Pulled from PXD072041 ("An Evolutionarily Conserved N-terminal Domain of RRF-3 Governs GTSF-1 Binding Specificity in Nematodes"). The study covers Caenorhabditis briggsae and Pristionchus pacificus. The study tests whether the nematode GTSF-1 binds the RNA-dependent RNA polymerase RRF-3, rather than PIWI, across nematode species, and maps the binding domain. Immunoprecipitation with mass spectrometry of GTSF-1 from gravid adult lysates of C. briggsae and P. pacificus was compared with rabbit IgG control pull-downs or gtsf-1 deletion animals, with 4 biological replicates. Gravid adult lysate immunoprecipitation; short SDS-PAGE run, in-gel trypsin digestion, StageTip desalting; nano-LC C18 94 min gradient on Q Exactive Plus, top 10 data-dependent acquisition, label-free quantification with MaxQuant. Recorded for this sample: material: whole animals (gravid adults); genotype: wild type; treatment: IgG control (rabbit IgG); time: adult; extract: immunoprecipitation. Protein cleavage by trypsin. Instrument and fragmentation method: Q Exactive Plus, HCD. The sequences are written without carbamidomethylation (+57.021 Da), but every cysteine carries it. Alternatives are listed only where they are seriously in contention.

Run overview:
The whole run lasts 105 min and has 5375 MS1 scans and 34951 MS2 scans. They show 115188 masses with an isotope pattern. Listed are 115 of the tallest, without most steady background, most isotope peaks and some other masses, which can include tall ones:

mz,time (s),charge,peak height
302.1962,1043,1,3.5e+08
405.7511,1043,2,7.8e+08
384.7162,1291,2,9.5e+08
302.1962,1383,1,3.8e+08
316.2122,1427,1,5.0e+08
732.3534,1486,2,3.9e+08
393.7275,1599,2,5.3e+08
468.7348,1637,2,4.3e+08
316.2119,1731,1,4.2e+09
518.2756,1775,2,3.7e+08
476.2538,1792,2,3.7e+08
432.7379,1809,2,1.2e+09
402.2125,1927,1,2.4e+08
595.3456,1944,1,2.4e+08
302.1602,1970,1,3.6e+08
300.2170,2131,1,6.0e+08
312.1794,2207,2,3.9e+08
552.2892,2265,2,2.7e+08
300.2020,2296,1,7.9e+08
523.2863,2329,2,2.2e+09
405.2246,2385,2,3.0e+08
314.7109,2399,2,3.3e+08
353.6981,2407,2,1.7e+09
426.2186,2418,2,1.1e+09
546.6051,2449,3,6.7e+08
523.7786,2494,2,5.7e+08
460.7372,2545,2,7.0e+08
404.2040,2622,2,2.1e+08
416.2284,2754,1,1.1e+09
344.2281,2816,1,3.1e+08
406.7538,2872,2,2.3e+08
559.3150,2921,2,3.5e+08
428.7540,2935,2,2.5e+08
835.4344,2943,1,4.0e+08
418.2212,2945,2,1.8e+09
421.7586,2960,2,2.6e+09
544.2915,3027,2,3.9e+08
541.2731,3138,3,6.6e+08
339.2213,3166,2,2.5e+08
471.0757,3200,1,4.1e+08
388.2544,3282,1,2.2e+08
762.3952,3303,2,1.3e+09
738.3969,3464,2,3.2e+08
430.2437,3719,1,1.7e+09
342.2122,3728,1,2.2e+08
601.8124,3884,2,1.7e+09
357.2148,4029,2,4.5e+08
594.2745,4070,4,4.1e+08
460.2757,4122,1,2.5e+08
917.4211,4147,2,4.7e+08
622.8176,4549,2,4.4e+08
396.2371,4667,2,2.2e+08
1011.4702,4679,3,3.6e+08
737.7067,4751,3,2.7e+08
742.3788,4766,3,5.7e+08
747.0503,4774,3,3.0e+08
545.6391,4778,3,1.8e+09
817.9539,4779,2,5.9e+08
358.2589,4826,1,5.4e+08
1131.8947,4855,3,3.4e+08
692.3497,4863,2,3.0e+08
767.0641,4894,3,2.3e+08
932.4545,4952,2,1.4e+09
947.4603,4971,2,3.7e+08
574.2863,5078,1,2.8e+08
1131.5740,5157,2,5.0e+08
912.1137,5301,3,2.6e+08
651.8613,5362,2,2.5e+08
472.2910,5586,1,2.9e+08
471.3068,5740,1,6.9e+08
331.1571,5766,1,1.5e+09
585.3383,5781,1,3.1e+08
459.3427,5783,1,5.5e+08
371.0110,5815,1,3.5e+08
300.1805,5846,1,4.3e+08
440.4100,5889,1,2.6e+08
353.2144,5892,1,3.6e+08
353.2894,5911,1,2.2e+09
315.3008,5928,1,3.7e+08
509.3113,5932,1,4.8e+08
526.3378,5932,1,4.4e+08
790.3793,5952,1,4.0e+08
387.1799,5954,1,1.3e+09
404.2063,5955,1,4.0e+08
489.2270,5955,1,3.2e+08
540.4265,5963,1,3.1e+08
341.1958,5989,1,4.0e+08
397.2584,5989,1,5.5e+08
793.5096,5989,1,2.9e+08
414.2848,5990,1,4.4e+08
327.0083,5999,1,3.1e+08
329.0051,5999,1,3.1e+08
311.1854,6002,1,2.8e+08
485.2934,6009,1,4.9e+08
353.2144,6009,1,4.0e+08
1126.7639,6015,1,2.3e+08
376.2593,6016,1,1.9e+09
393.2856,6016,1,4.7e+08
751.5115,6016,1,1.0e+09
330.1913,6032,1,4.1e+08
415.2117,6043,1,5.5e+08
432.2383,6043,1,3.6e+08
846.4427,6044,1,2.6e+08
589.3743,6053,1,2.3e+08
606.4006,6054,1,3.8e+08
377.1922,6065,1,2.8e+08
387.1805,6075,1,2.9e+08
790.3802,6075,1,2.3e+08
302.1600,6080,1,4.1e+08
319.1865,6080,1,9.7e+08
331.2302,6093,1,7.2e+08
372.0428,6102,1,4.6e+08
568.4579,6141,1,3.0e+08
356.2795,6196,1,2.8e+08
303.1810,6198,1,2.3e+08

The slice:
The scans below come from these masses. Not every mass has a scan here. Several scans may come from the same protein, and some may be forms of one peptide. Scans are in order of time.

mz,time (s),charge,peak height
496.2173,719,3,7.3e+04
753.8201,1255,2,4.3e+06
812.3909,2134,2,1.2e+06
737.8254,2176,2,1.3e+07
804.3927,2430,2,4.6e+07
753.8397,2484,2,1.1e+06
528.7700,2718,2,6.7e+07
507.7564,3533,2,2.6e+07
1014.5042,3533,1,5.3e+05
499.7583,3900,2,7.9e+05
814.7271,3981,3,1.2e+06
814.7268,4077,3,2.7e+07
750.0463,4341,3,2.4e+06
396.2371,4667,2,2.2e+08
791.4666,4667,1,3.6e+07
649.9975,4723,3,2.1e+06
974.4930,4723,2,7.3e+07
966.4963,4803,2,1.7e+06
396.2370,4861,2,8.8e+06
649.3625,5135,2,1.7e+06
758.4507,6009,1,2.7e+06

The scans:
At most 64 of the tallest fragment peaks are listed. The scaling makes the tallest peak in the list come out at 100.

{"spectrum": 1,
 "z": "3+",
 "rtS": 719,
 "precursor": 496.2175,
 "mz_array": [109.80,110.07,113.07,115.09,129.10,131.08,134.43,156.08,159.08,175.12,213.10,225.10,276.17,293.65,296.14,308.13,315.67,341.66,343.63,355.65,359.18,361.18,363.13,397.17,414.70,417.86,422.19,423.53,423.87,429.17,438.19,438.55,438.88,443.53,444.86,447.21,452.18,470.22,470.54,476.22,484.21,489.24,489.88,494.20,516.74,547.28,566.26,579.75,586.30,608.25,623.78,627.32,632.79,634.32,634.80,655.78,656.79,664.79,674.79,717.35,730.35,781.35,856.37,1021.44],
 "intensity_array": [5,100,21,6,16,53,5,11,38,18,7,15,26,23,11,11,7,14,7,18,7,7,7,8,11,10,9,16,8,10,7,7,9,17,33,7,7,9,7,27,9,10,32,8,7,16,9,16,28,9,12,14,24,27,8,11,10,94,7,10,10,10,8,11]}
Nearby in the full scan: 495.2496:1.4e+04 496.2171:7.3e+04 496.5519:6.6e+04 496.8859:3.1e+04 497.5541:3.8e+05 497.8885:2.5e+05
Plausible peptides:
1. GTP(ox)GHSGM(ox)SGPQGER | 0.90
Source protein: Let-2 (WBGene00107315, A0A2A6C679, Pristionchus pacificus)
Fragment ions: 110.07 = imm. H, 131.08 = a2, 159.08 = b2, 175.12 = y1, 225.10 = internal HS, 293.65 = y5++, 308.13 = internal P(ox)GH, 361.18 = y3, 443.53 = y13+++, 489.24 = y4, 579.75 = y11++, 586.30 = y5, 608.25 = y12++, 632.79 = y13-CH4SO++, 655.78 = y13-H2O++, 664.79 = y13++, 730.35 = y7, 1021.44 = y10

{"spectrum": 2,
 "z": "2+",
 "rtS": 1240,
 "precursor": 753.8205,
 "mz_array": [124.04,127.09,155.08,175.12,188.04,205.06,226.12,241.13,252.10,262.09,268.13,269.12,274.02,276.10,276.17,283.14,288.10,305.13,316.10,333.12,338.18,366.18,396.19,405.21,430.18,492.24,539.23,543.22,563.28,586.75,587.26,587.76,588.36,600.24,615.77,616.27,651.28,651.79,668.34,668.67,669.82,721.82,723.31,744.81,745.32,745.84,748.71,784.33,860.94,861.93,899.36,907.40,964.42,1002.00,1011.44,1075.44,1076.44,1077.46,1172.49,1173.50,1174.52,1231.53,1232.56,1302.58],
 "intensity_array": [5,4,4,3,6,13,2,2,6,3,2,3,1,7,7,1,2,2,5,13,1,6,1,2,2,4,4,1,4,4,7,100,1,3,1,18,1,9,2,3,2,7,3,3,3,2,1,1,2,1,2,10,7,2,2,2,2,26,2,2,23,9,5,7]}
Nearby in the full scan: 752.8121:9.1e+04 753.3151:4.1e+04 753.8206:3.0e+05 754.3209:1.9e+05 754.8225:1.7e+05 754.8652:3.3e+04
Plausible peptides:
1. GM(ox)AGPP(ox)GP(ox)ACASETR | 0.75
Source protein: Let-2 (WBGene00107315, A0A2A6C679, Pristionchus pacificus), if the peptide is right
Fragment ions: 127.09 = internal GP-CO, 155.08 = internal GP, 175.12 = y1, 205.06 = b2, 226.12 = internal AGP, 268.13 = internal GPP(ox), 269.12 = b4-CH4SO, 276.10 = b3, 276.17 = y2, 305.13 = a4, 333.12 = b4, 366.18 = b5-CH4SO, 405.21 = y3, 430.18 = b5, 492.24 = y4, 539.23 = y10++, 543.22 = b6, 563.28 = y5, 587.76 = y11++, 600.24 = b7, 616.27 = y12++, 651.79 = y13++, 721.82 = prec-CH4SO++, 723.31 = y6, 744.81 = prec-H2O++, 784.33 = b9, 907.40 = y8, 964.42 = y9, 1077.46 = y10, 1174.52 = y11, 1231.53 = y12, 1302.58 = y13

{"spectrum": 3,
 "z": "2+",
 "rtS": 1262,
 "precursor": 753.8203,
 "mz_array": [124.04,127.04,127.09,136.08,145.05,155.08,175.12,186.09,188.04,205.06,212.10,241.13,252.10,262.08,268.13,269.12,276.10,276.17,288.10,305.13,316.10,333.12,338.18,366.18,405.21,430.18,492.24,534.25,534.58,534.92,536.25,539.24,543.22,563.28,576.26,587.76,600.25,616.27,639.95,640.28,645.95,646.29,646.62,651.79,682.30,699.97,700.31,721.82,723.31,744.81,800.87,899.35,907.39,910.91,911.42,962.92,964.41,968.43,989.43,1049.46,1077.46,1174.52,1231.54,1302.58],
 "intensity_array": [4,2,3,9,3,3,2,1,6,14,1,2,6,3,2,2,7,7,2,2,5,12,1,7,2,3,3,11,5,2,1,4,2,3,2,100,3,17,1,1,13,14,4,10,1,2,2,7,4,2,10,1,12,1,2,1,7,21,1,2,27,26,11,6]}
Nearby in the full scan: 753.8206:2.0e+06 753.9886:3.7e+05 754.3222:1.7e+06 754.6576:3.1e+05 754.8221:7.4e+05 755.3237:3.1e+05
Plausible peptides:
1. GM(ox)AGPP(ox)GP(ox)ACASETR | 0.75
Source protein: Let-2 (WBGene00107315, A0A2A6C679, Pristionchus pacificus), if the peptide is right
Fragment ions: 127.09 = internal GP-CO, 155.08 = internal GP, 175.12 = y1, 205.06 = b2, 212.10 = b3-CH4SO, 268.13 = internal GPP(ox), 269.12 = b4-CH4SO, 276.10 = b3, 276.17 = y2, 305.13 = a4, 333.12 = b4, 366.18 = b5-CH4SO, 405.21 = y3, 430.18 = b5, 492.24 = y4, 536.25 = b7-CH4SO, 539.24 = y10++, 543.22 = b6, 563.28 = y5, 587.76 = y11++, 600.25 = b7, 616.27 = y12++, 651.79 = y13++, 721.82 = prec-CH4SO++, 723.31 = y6, 744.81 = prec-H2O++, 907.39 = y8, 964.41 = y9, 1077.46 = y10, 1174.52 = y11, 1231.54 = y12, 1302.58 = y13

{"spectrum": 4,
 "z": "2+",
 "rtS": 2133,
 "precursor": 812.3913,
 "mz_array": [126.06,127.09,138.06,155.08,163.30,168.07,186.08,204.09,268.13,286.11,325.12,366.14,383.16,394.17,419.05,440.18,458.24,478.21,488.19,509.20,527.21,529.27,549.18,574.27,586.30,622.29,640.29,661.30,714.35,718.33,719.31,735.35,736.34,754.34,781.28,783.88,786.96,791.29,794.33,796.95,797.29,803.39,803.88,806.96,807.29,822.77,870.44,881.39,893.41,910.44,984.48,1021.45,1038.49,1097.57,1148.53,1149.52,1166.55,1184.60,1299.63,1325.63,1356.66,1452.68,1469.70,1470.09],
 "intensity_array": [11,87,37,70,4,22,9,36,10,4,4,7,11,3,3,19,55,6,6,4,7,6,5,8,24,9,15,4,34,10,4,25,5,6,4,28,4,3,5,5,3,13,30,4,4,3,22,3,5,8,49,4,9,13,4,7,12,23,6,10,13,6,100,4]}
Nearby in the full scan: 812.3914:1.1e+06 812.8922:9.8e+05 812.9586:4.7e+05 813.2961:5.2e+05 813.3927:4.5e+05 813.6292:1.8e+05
Plausible peptides:
1. GPP(ox)GDSINGVQGAP(ox)GP(ox)R | 0.75
Source protein: Let-2 (WBGene00107315, A0A2A6C679, Pristionchus pacificus), if the peptide is right
Fragment ions: 127.09 = a2, 155.08 = b2, 268.13 = b3, 383.16 = internal PP(ox)GD, 440.18 = b5, 458.24 = y4, 509.20 = b6-H2O, 527.21 = b6, 529.27 = y5, 586.30 = y6, 622.29 = b7-H2O, 640.29 = b7, 714.35 = y7, 735.35 = y15++, 754.34 = b8, 783.88 = y16++, 794.33 = b9-NH3, 803.39 = prec-H2O++, 803.88 = prec-NH3++, 870.44 = y9, 893.41 = b10-NH3, 910.44 = b10, 984.48 = y10, 1021.45 = b11-NH3, 1038.49 = b11, 1097.57 = y11, 1148.53 = b13-H2O, 1149.52 = b13-NH3, 1166.55 = b13, 1184.60 = y12, 1299.63 = y13, 1356.66 = y14, 1452.68 = y15-NH3, 1469.70 = y15

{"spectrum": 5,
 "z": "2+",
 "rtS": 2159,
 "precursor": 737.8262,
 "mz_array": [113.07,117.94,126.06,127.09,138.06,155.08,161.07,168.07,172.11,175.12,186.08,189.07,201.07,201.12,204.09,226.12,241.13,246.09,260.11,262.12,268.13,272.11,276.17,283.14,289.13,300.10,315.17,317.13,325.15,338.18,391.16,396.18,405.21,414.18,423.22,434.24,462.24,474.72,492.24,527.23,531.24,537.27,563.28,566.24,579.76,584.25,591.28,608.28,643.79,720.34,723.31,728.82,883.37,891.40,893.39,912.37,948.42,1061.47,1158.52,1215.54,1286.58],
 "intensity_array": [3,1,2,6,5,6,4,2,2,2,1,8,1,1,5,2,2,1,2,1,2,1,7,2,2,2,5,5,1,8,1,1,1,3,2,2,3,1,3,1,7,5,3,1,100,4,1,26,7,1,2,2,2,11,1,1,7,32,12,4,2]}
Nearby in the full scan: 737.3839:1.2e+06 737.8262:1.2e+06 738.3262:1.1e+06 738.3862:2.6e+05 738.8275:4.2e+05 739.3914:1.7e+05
Plausible peptides:
1. GMAGPP(ox)GPACASETR | 0.99
Source protein: Let-2 (WBGene00107315, A0A2A6C679, Pristionchus pacificus)
Fragment ions: 127.09 = internal GP-CO, 155.08 = internal GP, 161.07 = a2, 175.12 = y1, 189.07 = b2, 226.12 = internal AGP, 260.11 = b3, 268.13 = internal GPP(ox), 276.17 = y2, 289.13 = a4, 317.13 = b4, 325.15 = internal GPP(ox)G, 405.21 = y3, 414.18 = b5, 474.72 = y9++, 492.24 = y4, 527.23 = b6, 531.24 = y10++, 563.28 = y5, 566.24 = b7-H2O, 579.76 = y11++, 584.25 = b7, 608.28 = y12++, 643.79 = y13++, 723.31 = y6, 728.82 = prec-H2O++, 891.40 = y8, 912.37 = b10, 948.42 = y9, 1061.47 = y10, 1158.52 = y11, 1215.54 = y12, 1286.58 = y13

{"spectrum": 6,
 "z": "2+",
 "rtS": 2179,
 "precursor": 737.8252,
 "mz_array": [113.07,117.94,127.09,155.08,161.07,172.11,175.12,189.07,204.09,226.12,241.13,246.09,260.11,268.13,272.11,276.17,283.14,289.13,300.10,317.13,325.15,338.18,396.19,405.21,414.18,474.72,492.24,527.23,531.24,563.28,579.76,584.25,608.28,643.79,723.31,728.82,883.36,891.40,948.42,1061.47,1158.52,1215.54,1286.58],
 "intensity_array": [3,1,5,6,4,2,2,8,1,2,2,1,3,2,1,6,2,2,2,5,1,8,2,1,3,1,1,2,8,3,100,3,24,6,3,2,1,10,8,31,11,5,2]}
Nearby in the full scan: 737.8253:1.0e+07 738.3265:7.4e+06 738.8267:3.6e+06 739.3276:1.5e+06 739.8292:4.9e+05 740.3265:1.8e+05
Same precursor as scan 5 and at about the same time. Shared peaks include scan 5's y10, y10++, y11, y11++, y12, y12++, y13 and y13++.
Plausible peptides:
1. GMAGPP(ox)GPACASETR | 0.99
Source protein: Let-2 (WBGene00107315, A0A2A6C679, Pristionchus pacificus)
Fragment ions: 127.09 = internal GP-CO, 155.08 = internal GP, 161.07 = a2, 175.12 = y1, 189.07 = b2, 226.12 = internal AGP, 260.11 = b3, 268.13 = internal GPP(ox), 276.17 = y2, 289.13 = a4, 317.13 = b4, 325.15 = internal GPP(ox)G, 405.21 = y3, 414.18 = b5, 474.72 = y9++, 492.24 = y4, 527.23 = b6, 531.24 = y10++, 563.28 = y5, 579.76 = y11++, 584.25 = b7, 608.28 = y12++, 643.79 = y13++, 723.31 = y6, 728.82 = prec-H2O++, 891.40 = y8, 948.42 = y9, 1061.47 = y10, 1158.52 = y11, 1215.54 = y12, 1286.58 = y13

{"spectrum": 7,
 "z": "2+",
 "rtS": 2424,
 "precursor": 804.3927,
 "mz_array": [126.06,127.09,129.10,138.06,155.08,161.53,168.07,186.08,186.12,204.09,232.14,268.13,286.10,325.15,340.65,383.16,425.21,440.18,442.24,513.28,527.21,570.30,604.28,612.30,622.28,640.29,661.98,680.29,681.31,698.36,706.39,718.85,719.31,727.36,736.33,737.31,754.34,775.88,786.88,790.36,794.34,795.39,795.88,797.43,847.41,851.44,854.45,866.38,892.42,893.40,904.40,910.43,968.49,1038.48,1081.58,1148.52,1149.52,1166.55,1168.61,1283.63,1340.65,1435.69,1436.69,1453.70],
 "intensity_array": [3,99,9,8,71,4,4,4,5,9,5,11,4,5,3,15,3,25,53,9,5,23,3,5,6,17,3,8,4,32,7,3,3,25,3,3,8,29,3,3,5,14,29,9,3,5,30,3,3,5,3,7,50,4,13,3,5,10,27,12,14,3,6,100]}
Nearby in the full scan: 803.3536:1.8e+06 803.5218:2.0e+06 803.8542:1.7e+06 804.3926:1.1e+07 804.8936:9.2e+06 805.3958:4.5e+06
Plausible peptides:
1. GPP(ox)GDSINGVQGAP(ox)GPR | 0.70
Source protein: Let-2 (WBGene00107315, A0A2A6C679, Pristionchus pacificus), if the peptide is right
Fragment ions: 127.09 = a2, 155.08 = b2, 268.13 = b3, 286.10 = internal P(ox)GD, 325.15 = b4, 383.16 = internal PP(ox)GD, 425.21 = y4-NH3, 440.18 = b5, 442.24 = y4, 513.28 = y5, 527.21 = b6, 570.30 = y6, 612.30 = a7, 622.28 = b7-H2O, 640.29 = b7, 698.36 = y7, 718.85 = y15-NH3++, 727.36 = y15++, 736.33 = b8-H2O, 737.31 = b8-NH3, 754.34 = b8, 775.88 = y16++, 794.34 = b9-NH3, 795.39 = prec-H2O++, 795.88 = prec-NH3++, 797.43 = y8, 854.45 = y9, 892.42 = b10-H2O, 893.40 = b10-NH3, 910.43 = b10, 968.49 = y10, 1038.48 = b11, 1081.58 = y11, 1149.52 = b13-NH3, 1166.55 = b13, 1168.61 = y12, 1283.63 = y13, 1340.65 = y14, 1435.69 = y15-H2O, 1436.69 = y15-NH3, 1453.70 = y15

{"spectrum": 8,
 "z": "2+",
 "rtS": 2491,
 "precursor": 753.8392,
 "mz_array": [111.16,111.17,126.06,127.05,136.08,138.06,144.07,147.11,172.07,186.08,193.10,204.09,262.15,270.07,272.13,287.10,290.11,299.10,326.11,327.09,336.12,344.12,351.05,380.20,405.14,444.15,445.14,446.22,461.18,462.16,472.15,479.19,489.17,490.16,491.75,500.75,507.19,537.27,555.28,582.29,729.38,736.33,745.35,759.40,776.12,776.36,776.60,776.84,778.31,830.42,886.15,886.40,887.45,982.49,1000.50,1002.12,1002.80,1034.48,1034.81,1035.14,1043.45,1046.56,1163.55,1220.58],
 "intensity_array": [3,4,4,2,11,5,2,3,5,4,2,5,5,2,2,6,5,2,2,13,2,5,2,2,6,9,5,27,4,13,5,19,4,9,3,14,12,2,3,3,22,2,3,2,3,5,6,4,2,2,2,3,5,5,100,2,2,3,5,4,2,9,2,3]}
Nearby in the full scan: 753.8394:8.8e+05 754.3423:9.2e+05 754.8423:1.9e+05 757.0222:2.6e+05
Plausible peptides:
1. GNDGYP(ox)GTP(ox)GLP(ox)GEK | 0.75
Source protein: Let-2 (WBGene00107315, A0A2A6C679, Pristionchus pacificus), if the peptide is right
Fragment ions: 136.08 = imm. Y, 147.11 = y1, 172.07 = b2, 270.07 = b3-NH3, 272.13 = internal P(ox)GT, 287.10 = b3, 326.11 = b4-H2O, 327.09 = b4-NH3, 336.12 = internal DGY, 344.12 = b4, 446.22 = y4, 479.19 = a5, 489.17 = b5-H2O, 490.16 = b5-NH3, 491.75 = y10-H2O++, 500.75 = y10++, 507.19 = b5, 555.28 = internal P(ox)GTP(ox)GL, 582.29 = y11++, 729.38 = y7, 778.31 = b8, 830.42 = y8, 887.45 = y9, 982.49 = y10-H2O, 1000.50 = y10, 1043.45 = b11-H2O, 1163.55 = y11, 1220.58 = y12

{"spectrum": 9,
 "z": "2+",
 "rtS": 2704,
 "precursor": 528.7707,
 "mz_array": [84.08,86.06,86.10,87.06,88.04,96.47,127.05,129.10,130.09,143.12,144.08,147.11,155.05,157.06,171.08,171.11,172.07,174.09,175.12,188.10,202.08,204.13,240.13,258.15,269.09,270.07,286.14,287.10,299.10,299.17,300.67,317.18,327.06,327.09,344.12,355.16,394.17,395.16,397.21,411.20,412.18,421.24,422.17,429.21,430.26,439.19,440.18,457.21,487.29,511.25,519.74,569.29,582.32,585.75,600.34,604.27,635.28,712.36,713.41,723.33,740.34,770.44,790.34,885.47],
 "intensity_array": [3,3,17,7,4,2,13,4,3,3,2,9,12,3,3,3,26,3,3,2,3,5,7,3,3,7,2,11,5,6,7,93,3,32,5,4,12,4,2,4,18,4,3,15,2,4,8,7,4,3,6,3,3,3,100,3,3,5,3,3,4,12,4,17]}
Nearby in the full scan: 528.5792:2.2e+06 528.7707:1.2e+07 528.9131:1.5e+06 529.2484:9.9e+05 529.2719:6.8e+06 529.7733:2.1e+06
Plausible peptides:
1. GNDGLP(ox)GLP(ox)GK | 0.90
Source protein: Let-2 (WBGene00107315, A0A2A6C679, Pristionchus pacificus)
Fragment ions: 84.08 = imm. K-NH3, 86.10 = imm. L/I, 87.06 = imm. N, 88.04 = imm. D, 129.10 = y1-H2O, 130.09 = y1-NH3, 143.12 = internal GL-CO, 144.08 = a2, 147.11 = y1, 155.05 = b2-NH3, 171.08 = internal P(ox)G, 171.11 = internal GL, 172.07 = b2, 204.13 = y2, 269.09 = b3-H2O, 270.07 = b3-NH3, 286.14 = internal DGL, 287.10 = b3, 299.17 = y3-H2O, 300.67 = y6++, 317.18 = y3, 327.09 = b4-NH3, 344.12 = b4, 397.21 = internal P(ox)GLP(ox), 429.21 = a5, 430.26 = y4, 439.19 = b5-H2O, 440.18 = b5-NH3, 457.21 = b5, 487.29 = y5, 600.34 = y6, 713.41 = y7, 723.33 = b8-NH3, 770.44 = y8, 885.47 = y9

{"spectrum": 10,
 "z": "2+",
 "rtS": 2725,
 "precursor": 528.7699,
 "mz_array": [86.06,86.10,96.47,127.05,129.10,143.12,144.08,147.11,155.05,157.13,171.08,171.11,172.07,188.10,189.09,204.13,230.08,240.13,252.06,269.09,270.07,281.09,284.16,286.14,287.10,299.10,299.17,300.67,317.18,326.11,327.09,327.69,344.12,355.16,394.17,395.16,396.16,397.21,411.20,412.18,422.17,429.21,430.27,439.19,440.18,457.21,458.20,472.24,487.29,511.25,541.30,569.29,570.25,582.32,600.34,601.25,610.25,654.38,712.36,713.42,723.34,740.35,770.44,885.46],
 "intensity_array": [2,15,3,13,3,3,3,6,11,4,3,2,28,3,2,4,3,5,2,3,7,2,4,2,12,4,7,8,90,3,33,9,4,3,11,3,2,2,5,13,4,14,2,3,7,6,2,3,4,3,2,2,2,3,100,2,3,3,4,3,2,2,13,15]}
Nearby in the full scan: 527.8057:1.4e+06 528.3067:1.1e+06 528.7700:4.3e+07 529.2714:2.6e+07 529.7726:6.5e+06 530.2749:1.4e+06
The same precursor as scan 9 and at about the same time. The peaks in common include scan 9's y3, y4, y5, y6, y6++, y7, y8 and y9.
Plausible peptides:
1. GNDGLP(ox)GLP(ox)GK | 0.90
Source protein: Let-2 (WBGene00107315, A0A2A6C679, Pristionchus pacificus)
Fragment ions: 86.10 = imm. L/I, 129.10 = y1-H2O, 143.12 = internal GL-CO, 144.08 = a2, 147.11 = y1, 155.05 = b2-NH3, 171.08 = internal P(ox)G, 171.11 = internal GL, 172.07 = b2, 204.13 = y2, 230.08 = internal ND, 269.09 = b3-H2O, 270.07 = b3-NH3, 284.16 = internal GLP(ox), 286.14 = internal DGL, 287.10 = b3, 299.17 = y3-H2O, 300.67 = y6++, 317.18 = y3, 326.11 = b4-H2O, 327.09 = b4-NH3, 344.12 = b4, 397.21 = internal P(ox)GLP(ox), 429.21 = a5, 430.27 = y4, 439.19 = b5-H2O, 440.18 = b5-NH3, 457.21 = b5, 487.29 = y5, 570.25 = b6, 600.34 = y6, 610.25 = b7-NH3, 712.36 = a8, 713.42 = y7, 723.34 = b8-NH3, 740.35 = b8, 770.44 = y8, 885.46 = y9

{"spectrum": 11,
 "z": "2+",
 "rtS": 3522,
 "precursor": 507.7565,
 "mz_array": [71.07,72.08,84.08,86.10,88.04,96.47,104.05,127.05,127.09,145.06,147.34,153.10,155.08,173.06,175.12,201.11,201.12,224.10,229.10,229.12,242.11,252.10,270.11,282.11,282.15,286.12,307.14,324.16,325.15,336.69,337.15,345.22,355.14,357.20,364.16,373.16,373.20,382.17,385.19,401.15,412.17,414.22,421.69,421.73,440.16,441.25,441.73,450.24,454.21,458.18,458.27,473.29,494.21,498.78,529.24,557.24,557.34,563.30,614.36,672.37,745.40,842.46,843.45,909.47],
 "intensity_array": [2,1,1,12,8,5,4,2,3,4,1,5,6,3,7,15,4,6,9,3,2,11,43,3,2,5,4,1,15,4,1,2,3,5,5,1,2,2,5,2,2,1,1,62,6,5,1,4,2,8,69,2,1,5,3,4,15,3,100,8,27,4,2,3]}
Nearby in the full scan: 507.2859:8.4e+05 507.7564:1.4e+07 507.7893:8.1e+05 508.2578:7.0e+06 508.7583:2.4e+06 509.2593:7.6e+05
Plausible peptides:
1. DGPMGVP(ox)GIR | 0.90
Source protein: Let-2 (WBGene00107315, A0A2A6C679, Pristionchus pacificus)
Fragment ions: 72.08 = imm. V, 86.10 = imm. L/I, 88.04 = a1, 104.05 = imm. M, 127.09 = internal GP-CO, 145.06 = a2, 155.08 = internal GP, 173.06 = b2, 175.12 = y1, 201.11 = internal PM-CO, 229.10 = internal PM, 242.11 = a3, 252.10 = b3-H2O, 270.11 = b3, 286.12 = internal GPM, 345.22 = y3, 373.16 = a4, 373.20 = y7++, 385.19 = internal PMGV, 401.15 = b4, 421.73 = y8++, 440.16 = b5-H2O, 441.25 = y4-NH3, 441.73 = y9-NH3++, 450.24 = y9++, 458.27 = y4, 529.24 = a6, 557.24 = b6, 557.34 = y5, 614.36 = y6, 745.40 = y7, 842.46 = y8

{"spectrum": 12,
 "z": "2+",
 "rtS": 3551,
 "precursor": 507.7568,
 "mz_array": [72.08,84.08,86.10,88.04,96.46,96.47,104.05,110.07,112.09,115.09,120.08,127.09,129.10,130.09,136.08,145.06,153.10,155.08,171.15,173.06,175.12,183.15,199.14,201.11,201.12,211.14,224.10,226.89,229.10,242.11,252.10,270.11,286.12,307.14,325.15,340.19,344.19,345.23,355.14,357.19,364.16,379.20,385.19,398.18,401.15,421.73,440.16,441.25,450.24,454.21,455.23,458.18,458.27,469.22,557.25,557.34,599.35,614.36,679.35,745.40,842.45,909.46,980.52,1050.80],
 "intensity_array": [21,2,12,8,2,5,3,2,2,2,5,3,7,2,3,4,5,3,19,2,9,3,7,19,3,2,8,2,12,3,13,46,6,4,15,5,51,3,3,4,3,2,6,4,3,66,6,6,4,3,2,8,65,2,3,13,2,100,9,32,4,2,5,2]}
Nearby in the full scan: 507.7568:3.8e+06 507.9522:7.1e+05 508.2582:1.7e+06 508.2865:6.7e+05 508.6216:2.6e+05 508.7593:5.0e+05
Same precursor as scan 11 and at about the same time. Recurring here: scan 11's y1, y4, y5, y6, y7, y8, y8++ and y9++.
Plausible peptides:
1. DGPMGVP(ox)GIR | 0.90
Source protein: Let-2 (WBGene00107315, A0A2A6C679, Pristionchus pacificus)
Fragment ions: 72.08 = imm. V, 86.10 = imm. L/I, 88.04 = a1, 104.05 = imm. M, 112.09 = imm. R-NH3, 127.09 = internal GP-CO, 145.06 = a2, 155.08 = internal GP, 173.06 = b2, 175.12 = y1, 201.11 = internal PM-CO, 229.10 = internal PM, 242.11 = a3, 252.10 = b3-H2O, 270.11 = b3, 286.12 = internal GPM, 385.19 = internal PMGV, 401.15 = b4, 421.73 = y8++, 440.16 = b5-H2O, 441.25 = y4-NH3, 450.24 = y9++, 458.27 = y4, 557.34 = y5, 614.36 = y6, 745.40 = y7, 842.45 = y8

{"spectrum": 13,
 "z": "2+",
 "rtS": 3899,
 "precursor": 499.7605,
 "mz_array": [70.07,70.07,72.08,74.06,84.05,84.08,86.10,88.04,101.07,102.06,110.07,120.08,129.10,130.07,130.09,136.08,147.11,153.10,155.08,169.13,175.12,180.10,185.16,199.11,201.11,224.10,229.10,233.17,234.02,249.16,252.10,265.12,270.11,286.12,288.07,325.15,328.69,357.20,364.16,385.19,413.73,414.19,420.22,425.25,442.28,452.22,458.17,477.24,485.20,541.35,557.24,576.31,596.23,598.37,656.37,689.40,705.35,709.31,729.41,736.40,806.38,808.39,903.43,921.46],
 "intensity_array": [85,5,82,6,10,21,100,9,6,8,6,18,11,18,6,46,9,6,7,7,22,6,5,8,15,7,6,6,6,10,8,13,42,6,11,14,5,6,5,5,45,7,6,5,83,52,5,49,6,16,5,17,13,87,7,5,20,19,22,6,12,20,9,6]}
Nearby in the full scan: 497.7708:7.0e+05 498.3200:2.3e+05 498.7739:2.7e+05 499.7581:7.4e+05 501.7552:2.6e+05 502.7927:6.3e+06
Compared with scan 11, this peptide measures about 15.99 Da lighter. Shared peaks include that scan's b3, b6 and y1. Shifted by that mass, divided by the ion's charge: that scan's y4 to 442.28, y5 to 541.35, y6 to 598.37, y7 to 729.41, y8++ to 413.73.
Plausible peptides:
1. DGPMGVPGIR | 0.99
Source protein: Let-2 (WBGene00107315, A0A2A6C679, Pristionchus pacificus)
Fragment ions: 70.07 = imm. P, 72.08 = imm. V, 86.10 = imm. L/I, 88.04 = a1, 155.08 = internal GP, 175.12 = y1, 201.11 = internal PM-CO, 229.10 = internal PM, 252.10 = b3-H2O, 270.11 = b3, 286.12 = internal GPM, 385.19 = internal PMGV, 413.73 = y8++, 425.25 = y4-NH3, 442.28 = y4, 458.17 = b5, 541.35 = y5, 557.24 = b6, 598.37 = y6, 729.41 = y7

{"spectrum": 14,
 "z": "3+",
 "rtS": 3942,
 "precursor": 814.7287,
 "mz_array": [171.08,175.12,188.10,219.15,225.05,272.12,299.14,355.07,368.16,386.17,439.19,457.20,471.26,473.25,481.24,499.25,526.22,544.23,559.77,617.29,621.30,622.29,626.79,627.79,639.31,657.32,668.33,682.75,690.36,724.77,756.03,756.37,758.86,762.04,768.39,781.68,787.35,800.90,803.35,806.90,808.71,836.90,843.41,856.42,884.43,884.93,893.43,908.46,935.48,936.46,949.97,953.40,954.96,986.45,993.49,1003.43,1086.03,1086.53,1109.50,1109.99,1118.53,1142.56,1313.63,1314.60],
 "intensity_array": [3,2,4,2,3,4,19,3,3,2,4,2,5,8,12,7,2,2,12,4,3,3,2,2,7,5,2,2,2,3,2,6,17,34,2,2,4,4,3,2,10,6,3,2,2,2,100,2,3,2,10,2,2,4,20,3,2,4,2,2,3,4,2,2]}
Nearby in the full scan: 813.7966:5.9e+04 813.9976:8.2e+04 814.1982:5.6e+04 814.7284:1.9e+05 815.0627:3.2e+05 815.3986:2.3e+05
Plausible peptides:
1. GTP(ox)GQSIP(ox)GVP(ox)GLDGRP(ox)GFDGAP(ox)GR | 0.40
Source protein: Let-2 (WBGene00107315, A0A2A6C679, Pristionchus pacificus), if the peptide is right
Fragment ions: 171.08 = internal P(ox)G, 175.12 = y1, 272.12 = b3, 299.14 = internal P(ox)GQ, 439.19 = b5-H2O, 457.20 = b5, 473.25 = y5, 499.25 = internal P(ox)GQSI, 526.22 = b6-H2O, 544.23 = b6, 559.77 = y11++, 617.29 = y12++, 639.31 = b7-H2O, 657.32 = b7, 758.86 = y15++, 762.04 = y23+++, 836.90 = y17++, 884.43 = y18-H2O++, 884.93 = y18-NH3++, 893.43 = y18++, 908.46 = b10-H2O, 949.97 = y19++, 993.49 = y20++, 1086.03 = y22++, 1086.53 = y22++ isotope, 1118.53 = y11, 1142.56 = y23++

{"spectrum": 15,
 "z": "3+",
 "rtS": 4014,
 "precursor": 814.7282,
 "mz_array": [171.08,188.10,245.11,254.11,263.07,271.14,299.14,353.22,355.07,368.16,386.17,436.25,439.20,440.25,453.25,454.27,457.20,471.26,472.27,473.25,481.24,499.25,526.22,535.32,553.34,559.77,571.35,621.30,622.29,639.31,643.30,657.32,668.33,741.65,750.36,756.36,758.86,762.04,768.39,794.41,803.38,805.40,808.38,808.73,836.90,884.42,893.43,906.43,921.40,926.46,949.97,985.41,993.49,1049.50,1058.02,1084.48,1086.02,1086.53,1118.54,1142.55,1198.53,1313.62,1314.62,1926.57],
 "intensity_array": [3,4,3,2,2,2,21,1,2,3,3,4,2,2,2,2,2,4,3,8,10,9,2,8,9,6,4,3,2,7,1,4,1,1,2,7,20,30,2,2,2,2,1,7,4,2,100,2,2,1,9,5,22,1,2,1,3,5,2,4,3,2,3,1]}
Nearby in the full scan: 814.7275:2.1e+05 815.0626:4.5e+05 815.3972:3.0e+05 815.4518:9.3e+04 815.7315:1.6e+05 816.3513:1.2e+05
Plausible peptides:
1. GTP(ox)GQSIP(ox)GVP(ox)GLDGRP(ox)GFDGAP(ox)GR | 0.40
Source protein: Let-2 (WBGene00107315, A0A2A6C679, Pristionchus pacificus), if the peptide is right
Fragment ions: 171.08 = internal P(ox)G, 254.11 = b3-H2O, 299.14 = internal P(ox)GQ, 386.17 = internal P(ox)GQS, 439.20 = b5-H2O, 457.20 = b5, 473.25 = y5, 499.25 = internal P(ox)GQSI, 526.22 = b6-H2O, 559.77 = y11++, 639.31 = b7-H2O, 657.32 = b7, 758.86 = y15++, 762.04 = y23+++, 808.73 = prec-H2O+++, 836.90 = y17++, 884.42 = y18-H2O++, 893.43 = y18++, 926.46 = b10, 949.97 = y19++, 993.49 = y20++, 1049.50 = b22++, 1086.02 = y22++, 1086.53 = y22++ isotope, 1118.54 = y11, 1142.55 = y23++

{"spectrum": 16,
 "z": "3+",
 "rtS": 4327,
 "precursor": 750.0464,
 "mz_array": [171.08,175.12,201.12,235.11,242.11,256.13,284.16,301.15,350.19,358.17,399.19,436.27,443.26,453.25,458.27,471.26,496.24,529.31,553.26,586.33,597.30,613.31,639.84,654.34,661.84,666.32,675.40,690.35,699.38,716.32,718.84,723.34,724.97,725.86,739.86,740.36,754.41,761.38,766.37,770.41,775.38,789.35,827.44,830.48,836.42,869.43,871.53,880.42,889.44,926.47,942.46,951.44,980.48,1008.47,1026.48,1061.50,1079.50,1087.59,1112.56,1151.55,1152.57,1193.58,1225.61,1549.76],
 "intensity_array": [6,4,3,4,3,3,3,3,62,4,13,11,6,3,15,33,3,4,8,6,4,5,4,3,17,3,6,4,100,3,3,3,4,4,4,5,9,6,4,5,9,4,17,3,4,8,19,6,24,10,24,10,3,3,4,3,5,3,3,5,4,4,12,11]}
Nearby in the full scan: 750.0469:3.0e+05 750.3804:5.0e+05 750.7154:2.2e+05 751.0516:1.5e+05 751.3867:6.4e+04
Plausible peptides:
1. GDKGLP(ox)GLDGPP(ox)GLDGAP(ox)GAP(ox)GLR | 0.70
Source protein: Let-2 (WBGene00107315, A0A2A6C679, Pristionchus pacificus), if the peptide is right
Fragment ions: 171.08 = b4-NH3++, 175.12 = y1, 242.11 = internal GAP(ox), 284.16 = internal GLP(ox), 301.15 = b3, 350.19 = y7++, 358.17 = b4, 399.19 = internal P(ox)GLD, 443.26 = a5, 453.25 = b5-H2O, 458.27 = y4, 471.26 = b5, 496.24 = internal PP(ox)GLD, 529.31 = y5, 553.26 = internal P(ox)GLDGP, 586.33 = y6, 613.31 = y13++, 661.84 = y14++, 690.35 = y15++, 699.38 = y7, 739.86 = b16++, 740.36 = b16++ isotope, 754.41 = b8, 766.37 = b17-H2O++, 770.41 = y8, 775.38 = b17++, 827.44 = y9, 869.43 = b9, 889.44 = y19++, 926.47 = b10, 942.46 = y10, 1193.58 = b13, 1225.61 = y13, 1549.76 = b17

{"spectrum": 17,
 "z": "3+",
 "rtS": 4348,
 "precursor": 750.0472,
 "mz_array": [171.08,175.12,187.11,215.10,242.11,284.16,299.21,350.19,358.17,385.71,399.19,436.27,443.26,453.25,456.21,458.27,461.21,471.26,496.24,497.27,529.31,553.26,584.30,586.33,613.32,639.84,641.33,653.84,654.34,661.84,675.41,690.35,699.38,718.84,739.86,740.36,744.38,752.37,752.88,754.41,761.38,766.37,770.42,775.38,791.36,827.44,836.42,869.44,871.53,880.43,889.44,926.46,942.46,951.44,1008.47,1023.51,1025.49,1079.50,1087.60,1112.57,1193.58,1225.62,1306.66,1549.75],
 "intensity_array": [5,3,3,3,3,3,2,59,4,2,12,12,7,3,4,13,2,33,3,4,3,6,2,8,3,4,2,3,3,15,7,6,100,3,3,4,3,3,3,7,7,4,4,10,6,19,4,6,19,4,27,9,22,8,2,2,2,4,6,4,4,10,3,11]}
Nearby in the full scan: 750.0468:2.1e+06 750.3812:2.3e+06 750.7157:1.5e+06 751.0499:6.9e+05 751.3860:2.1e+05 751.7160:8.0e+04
Plausible peptides:
1. GDKGLP(ox)GLDGPP(ox)GLDGAP(ox)GAP(ox)GLR | 0.75
Source protein: Let-2 (WBGene00107315, A0A2A6C679, Pristionchus pacificus), if the peptide is right
Fragment ions: 171.08 = b4-NH3++, 175.12 = y1, 242.11 = internal GAP(ox), 284.16 = internal GLP(ox), 299.21 = internal KGL, 350.19 = y7++, 358.17 = b4, 385.71 = y8++, 399.19 = internal P(ox)GLD, 443.26 = a5, 453.25 = b5-H2O, 456.21 = internal P(ox)GLDG, 458.27 = y4, 471.26 = b5, 496.24 = internal PP(ox)GLD, 529.31 = y5, 553.26 = internal P(ox)GLDGP, 584.30 = b6, 586.33 = y6, 613.32 = y13++, 641.33 = b7, 653.84 = b14++, 654.34 = b14++ isotope, 661.84 = y14++, 690.35 = y15++, 699.38 = y7, 739.86 = b16++, 740.36 = b16++ isotope, 744.38 = prec-NH3+++, 754.41 = b8, 766.37 = b17-H2O++, 770.42 = y8, 775.38 = b17++, 827.44 = y9, 869.44 = b9, 880.43 = y19-H2O++, 889.44 = y19++, 926.46 = b10, 942.46 = y10, 1023.51 = b11, 1112.57 = y12, 1193.58 = b13, 1225.62 = y13, 1306.66 = b14, 1549.75 = b17

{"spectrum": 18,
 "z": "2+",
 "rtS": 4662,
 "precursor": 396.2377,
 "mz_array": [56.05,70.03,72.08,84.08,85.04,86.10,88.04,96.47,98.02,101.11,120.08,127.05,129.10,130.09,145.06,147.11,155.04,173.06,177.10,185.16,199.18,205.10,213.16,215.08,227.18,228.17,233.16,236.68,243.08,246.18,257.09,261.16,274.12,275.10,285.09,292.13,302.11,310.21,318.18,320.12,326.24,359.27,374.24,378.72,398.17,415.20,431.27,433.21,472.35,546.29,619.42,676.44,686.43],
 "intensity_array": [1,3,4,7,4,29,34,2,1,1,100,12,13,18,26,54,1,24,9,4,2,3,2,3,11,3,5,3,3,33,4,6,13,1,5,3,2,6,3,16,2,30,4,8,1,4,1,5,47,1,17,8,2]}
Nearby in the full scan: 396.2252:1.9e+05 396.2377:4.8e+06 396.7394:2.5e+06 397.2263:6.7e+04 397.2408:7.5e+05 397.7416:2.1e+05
Plausible peptides:
1. DGFLLVK | 0.99
Source protein: Let-2 (WBGene00107315, A0A2A6C679, Pristionchus pacificus)
Fragment ions: 72.08 = imm. V, 84.08 = imm. K-NH3, 86.10 = imm. L/I, 88.04 = a1, 101.11 = imm. K, 120.08 = imm. F, 129.10 = y1-H2O, 130.09 = y1-NH3, 145.06 = a2, 147.11 = y1, 155.04 = b2-H2O, 173.06 = b2, 177.10 = internal GF-CO, 185.16 = internal LV-CO, 199.18 = internal LL-CO, 205.10 = internal GF, 213.16 = internal LV, 227.18 = internal LL, 228.17 = y2-H2O, 233.16 = internal FL-CO, 236.68 = y4++, 246.18 = y2, 261.16 = internal FL, 292.13 = a3, 302.11 = b3-H2O, 310.21 = y5++, 318.18 = internal GFL, 320.12 = b3, 326.24 = internal LLV, 359.27 = y3, 374.24 = internal FLL, 415.20 = b4-H2O, 431.27 = internal GFLL, 433.21 = b4, 472.35 = y4, 546.29 = b5, 619.42 = y5, 676.44 = y6

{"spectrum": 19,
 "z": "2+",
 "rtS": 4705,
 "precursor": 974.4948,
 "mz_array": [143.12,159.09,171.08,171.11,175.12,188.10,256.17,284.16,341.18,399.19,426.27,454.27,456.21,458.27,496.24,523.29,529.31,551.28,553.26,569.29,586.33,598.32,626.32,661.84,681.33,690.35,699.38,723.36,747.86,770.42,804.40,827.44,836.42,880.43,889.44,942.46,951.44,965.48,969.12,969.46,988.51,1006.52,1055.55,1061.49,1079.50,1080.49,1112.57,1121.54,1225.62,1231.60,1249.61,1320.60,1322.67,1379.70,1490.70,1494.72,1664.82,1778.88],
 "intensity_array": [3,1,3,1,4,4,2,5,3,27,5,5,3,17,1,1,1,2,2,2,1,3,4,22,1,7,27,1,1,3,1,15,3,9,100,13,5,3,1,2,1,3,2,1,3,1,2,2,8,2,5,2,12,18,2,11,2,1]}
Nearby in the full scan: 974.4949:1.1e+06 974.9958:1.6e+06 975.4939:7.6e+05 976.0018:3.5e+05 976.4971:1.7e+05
Plausible peptides:
1. GLP(ox)GLDGPP(ox)GLDGAP(ox)GAP(ox)GLR | 0.75
Source protein: Let-2 (WBGene00107315, A0A2A6C679, Pristionchus pacificus), if the peptide is right
Fragment ions: 143.12 = a2, 171.08 = internal P(ox)G, 171.11 = b2, 175.12 = y1, 256.17 = a3, 284.16 = b3, 341.18 = b4, 399.19 = internal P(ox)GLD, 426.27 = a5, 454.27 = b5, 456.21 = internal P(ox)GLDG, 458.27 = y4, 496.24 = internal PP(ox)GLD, 529.31 = y5, 551.28 = b6-H2O, 553.26 = internal P(ox)GLDGP, 569.29 = b6, 586.33 = y6, 598.32 = a7, 626.32 = b7, 661.84 = y14++, 690.35 = y15++, 699.38 = y7, 747.86 = y16++, 770.42 = y8, 804.40 = y17++, 827.44 = y9, 836.42 = b9, 880.43 = y19-H2O++, 889.44 = y19++, 942.46 = y10, 965.48 = prec-H2O++, 988.51 = b11-H2O, 1006.52 = b11, 1055.55 = y11, 1112.57 = y12, 1121.54 = b12, 1225.62 = y13, 1231.60 = b14-H2O, 1249.61 = b14, 1322.67 = y14, 1379.70 = y15, 1490.70 = b17, 1494.72 = y16, 1664.82 = y18

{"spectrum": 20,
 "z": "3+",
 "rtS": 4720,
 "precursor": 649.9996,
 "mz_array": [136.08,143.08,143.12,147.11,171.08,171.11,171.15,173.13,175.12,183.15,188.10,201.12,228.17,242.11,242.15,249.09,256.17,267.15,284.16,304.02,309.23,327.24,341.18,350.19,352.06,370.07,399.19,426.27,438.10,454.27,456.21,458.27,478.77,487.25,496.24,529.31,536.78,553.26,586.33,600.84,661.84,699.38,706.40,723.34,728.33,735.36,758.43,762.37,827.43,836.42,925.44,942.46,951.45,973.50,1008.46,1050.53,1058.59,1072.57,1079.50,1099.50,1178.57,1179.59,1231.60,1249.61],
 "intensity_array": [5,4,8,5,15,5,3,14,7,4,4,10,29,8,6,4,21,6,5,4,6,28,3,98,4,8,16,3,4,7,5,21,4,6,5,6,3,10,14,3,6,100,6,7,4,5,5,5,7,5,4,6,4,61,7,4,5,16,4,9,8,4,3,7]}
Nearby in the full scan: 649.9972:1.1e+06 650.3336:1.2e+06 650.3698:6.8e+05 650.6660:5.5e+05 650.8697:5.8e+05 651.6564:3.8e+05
Plausible peptides:
1. GLP(ox)GLDGPP(ox)GLDGAP(ox)GAP(ox)GLR | 0.70
Source protein: Let-2 (WBGene00107315, A0A2A6C679, Pristionchus pacificus), if the peptide is right
Fragment ions: 143.08 = internal P(ox)G-CO, 143.12 = a2, 171.08 = internal P(ox)G, 171.11 = b2, 175.12 = y1, 242.11 = internal GAP(ox), 256.17 = a3, 284.16 = b3, 341.18 = b4, 350.19 = y7++, 399.19 = internal P(ox)GLD, 426.27 = a5, 454.27 = b5, 456.21 = internal P(ox)GLDG, 458.27 = y4, 496.24 = internal PP(ox)GLD, 529.31 = y5, 553.26 = internal P(ox)GLDGP, 586.33 = y6, 661.84 = y14++, 699.38 = y7, 836.42 = b9, 925.44 = y10-NH3, 942.46 = y10, 1178.57 = b13, 1231.60 = b14-H2O, 1249.61 = b14

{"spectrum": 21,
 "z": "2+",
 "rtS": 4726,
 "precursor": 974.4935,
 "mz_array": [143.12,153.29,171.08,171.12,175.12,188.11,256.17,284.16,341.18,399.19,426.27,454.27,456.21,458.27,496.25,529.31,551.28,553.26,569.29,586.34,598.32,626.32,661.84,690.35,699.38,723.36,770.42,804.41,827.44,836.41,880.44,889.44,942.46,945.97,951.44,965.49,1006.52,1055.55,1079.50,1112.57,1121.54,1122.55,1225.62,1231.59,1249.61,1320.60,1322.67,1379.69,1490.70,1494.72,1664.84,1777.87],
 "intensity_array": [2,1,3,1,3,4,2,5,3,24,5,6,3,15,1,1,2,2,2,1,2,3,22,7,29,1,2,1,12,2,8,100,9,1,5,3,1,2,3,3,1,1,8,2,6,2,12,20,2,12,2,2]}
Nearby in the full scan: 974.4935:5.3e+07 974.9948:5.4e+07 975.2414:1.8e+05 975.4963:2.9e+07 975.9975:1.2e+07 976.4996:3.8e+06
Plausible peptides:
1. GLP(ox)GLDGPP(ox)GLDGAP(ox)GAP(ox)GLR | 0.75
Source protein: Let-2 (WBGene00107315, A0A2A6C679, Pristionchus pacificus), if the peptide is right
Fragment ions: 171.12 = b2, 256.17 = a3, 284.16 = b3, 341.18 = b4, 399.19 = internal P(ox)GLD, 426.27 = a5, 454.27 = b5, 456.21 = internal P(ox)GLDG, 458.27 = y4, 529.31 = y5, 551.28 = b6-H2O, 553.26 = internal P(ox)GLDGP, 569.29 = b6, 586.34 = y6, 598.32 = a7, 626.32 = b7, 661.84 = y14++, 690.35 = y15++, 699.38 = y7, 723.36 = b8, 770.42 = y8, 804.41 = y17++, 827.44 = y9, 836.41 = b9, 880.44 = y19-H2O++, 889.44 = y19++, 942.46 = y10, 945.97 = y20++, 965.49 = prec-H2O++, 1006.52 = b11, 1055.55 = y11, 1112.57 = y12, 1121.54 = b12, 1122.55 = b12 isotope, 1225.62 = y13, 1231.59 = b14-H2O, 1249.61 = b14, 1322.67 = y14, 1379.69 = y15, 1490.70 = b17, 1494.72 = y16, 1664.84 = y18, 1777.87 = y19

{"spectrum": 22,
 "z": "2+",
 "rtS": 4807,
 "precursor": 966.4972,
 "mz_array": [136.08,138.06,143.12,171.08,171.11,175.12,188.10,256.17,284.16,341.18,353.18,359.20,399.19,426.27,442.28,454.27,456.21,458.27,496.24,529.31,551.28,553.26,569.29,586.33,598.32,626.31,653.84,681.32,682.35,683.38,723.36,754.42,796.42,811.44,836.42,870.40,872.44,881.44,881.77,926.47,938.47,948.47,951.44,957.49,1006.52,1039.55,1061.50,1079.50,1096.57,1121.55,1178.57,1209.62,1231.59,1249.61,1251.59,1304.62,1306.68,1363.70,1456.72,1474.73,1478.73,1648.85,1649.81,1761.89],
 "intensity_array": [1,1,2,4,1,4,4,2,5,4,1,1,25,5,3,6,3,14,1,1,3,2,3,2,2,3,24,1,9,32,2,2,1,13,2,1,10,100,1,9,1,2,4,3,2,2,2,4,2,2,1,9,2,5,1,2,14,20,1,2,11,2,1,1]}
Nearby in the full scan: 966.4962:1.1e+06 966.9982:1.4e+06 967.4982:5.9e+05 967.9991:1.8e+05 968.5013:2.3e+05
Plausible peptides:
1. GLP(ox)GLDGPP(ox)GLDGAPGAP(ox)GLR | 0.75
Source protein: Let-2 (WBGene00107315, A0A2A6C679, Pristionchus pacificus), if the peptide is right
Fragment ions: 143.12 = a2, 171.08 = internal P(ox)G, 171.11 = b2, 175.12 = y1, 256.17 = a3, 284.16 = b3, 341.18 = b4, 399.19 = internal P(ox)GLD, 426.27 = a5, 454.27 = b5, 456.21 = internal P(ox)GLDG, 458.27 = y4, 496.24 = internal PP(ox)GLD, 529.31 = y5, 551.28 = b6-H2O, 553.26 = internal P(ox)GLDGP, 569.29 = b6, 586.33 = y6, 598.32 = a7, 626.31 = b7, 653.84 = y14++, 682.35 = y15++, 683.38 = y7, 754.42 = y8, 811.44 = y9, 836.42 = b9, 872.44 = y19-H2O++, 881.44 = y19++, 926.47 = y10, 957.49 = prec-H2O++, 1006.52 = b11, 1039.55 = y11, 1096.57 = y12, 1121.55 = b12, 1178.57 = b13, 1209.62 = y13, 1231.59 = b14-H2O, 1249.61 = b14, 1306.68 = y14, 1363.70 = y15, 1456.72 = b17-H2O, 1474.73 = b17, 1478.73 = y16, 1761.89 = y19

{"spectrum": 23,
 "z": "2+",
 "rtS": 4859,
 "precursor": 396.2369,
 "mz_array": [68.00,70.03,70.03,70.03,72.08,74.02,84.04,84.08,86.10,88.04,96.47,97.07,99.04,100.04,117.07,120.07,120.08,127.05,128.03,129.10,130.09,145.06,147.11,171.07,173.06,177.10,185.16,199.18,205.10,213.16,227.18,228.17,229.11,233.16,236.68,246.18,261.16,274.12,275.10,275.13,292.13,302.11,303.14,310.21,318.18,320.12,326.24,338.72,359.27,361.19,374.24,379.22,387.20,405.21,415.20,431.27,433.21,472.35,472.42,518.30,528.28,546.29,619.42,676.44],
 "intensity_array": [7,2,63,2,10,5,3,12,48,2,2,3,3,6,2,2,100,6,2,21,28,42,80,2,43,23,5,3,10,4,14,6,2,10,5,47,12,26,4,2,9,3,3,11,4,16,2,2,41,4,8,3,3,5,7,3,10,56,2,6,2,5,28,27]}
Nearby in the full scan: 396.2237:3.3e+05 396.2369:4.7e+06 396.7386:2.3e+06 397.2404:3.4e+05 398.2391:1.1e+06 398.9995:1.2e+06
The same precursor as scan 18, but 3 min later. The peaks in common include scan 18's y1, y2, y3, y4, y4++, y5, y5++ and y6.
Plausible peptides:
1. DGFLLVK | 0.99
Source protein: Let-2 (WBGene00107315, A0A2A6C679, Pristionchus pacificus)
Fragment ions: 72.08 = imm. V, 84.08 = imm. K-NH3, 86.10 = imm. L/I, 88.04 = a1, 120.08 = imm. F, 129.10 = y1-H2O, 130.09 = y1-NH3, 145.06 = a2, 147.11 = y1, 173.06 = b2, 177.10 = internal GF-CO, 185.16 = internal LV-CO, 199.18 = internal LL-CO, 205.10 = internal GF, 213.16 = internal LV, 227.18 = internal LL, 228.17 = y2-H2O, 233.16 = internal FL-CO, 236.68 = y4++, 246.18 = y2, 261.16 = internal FL, 292.13 = a3, 302.11 = b3-H2O, 310.21 = y5++, 318.18 = internal GFL, 320.12 = b3, 326.24 = internal LLV, 338.72 = y6++, 359.27 = y3, 374.24 = internal FLL, 405.21 = a4, 415.20 = b4-H2O, 431.27 = internal GFLL, 433.21 = b4, 472.35 = y4, 518.30 = a5, 528.28 = b5-H2O, 546.29 = b5, 619.42 = y5, 676.44 = y6

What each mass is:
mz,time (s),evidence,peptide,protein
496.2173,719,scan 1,GTP(ox)GHSGM(ox)SGPQGER,Let-2 (A0A2A6C679)
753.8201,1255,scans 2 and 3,GM(ox)AGPP(ox)GP(ox)ACASETR (uncertain),"Let-2 (A0A2A6C679), if the peptide is right"
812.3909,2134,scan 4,GPP(ox)GDSINGVQGAP(ox)GP(ox)R (uncertain),"Let-2 (A0A2A6C679), if the peptide is right"
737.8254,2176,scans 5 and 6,GMAGPP(ox)GPACASETR,Let-2 (A0A2A6C679)
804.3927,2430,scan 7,GPP(ox)GDSINGVQGAP(ox)GPR (uncertain),"Let-2 (A0A2A6C679), if the peptide is right"
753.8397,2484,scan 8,GNDGYP(ox)GTP(ox)GLP(ox)GEK (uncertain),"Let-2 (A0A2A6C679), if the peptide is right"
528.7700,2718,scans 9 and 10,GNDGLP(ox)GLP(ox)GK,Let-2 (A0A2A6C679)
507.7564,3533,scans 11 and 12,DGPMGVP(ox)GIR,Let-2 (A0A2A6C679)
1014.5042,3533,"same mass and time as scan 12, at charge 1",DGPMGVP(ox)GIR,Let-2 (A0A2A6C679)
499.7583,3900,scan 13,DGPMGVPGIR,Let-2 (A0A2A6C679)
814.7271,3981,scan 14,GTP(ox)GQSIP(ox)GVP(ox)GLDGRP(ox)GFDGAP(ox)GR (only a guess),"Let-2 (A0A2A6C679), if the peptide is right"
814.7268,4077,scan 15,GTP(ox)GQSIP(ox)GVP(ox)GLDGRP(ox)GFDGAP(ox)GR (only a guess),"Let-2 (A0A2A6C679), if the peptide is right"
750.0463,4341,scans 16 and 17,GDKGLP(ox)GLDGPP(ox)GLDGAP(ox)GAP(ox)GLR (uncertain),"Let-2 (A0A2A6C679), if the peptide is right"
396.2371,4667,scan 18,DGFLLVK,Let-2 (A0A2A6C679)
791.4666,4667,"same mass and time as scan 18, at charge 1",DGFLLVK,Let-2 (A0A2A6C679)
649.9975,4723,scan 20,GLP(ox)GLDGPP(ox)GLDGAP(ox)GAP(ox)GLR (uncertain),"Let-2 (A0A2A6C679), if the peptide is right"
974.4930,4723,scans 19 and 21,GLP(ox)GLDGPP(ox)GLDGAP(ox)GAP(ox)GLR (uncertain),"Let-2 (A0A2A6C679), if the peptide is right"
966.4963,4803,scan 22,GLP(ox)GLDGPP(ox)GLDGAPGAP(ox)GLR (uncertain),"Let-2 (A0A2A6C679), if the peptide is right"
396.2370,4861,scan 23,DGFLLVK,Let-2 (A0A2A6C679)
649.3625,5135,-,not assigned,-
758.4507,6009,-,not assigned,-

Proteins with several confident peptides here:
- Scans 1, 5, 6, 9, 10, 11, 12, 13, 18 and 23: 5 peptides of Let-2 (WBGene00107315, A0A2A6C679, Pristionchus pacificus). These scans cover residues 227-241, 542-556, 1147-1156, 1330-1340 and 1526-1532 of its 1754 residues. Scans 2, 3, 4, 7, 8, 14, 15, 16, 17, 19, 20, 21 and 22 may belong here too.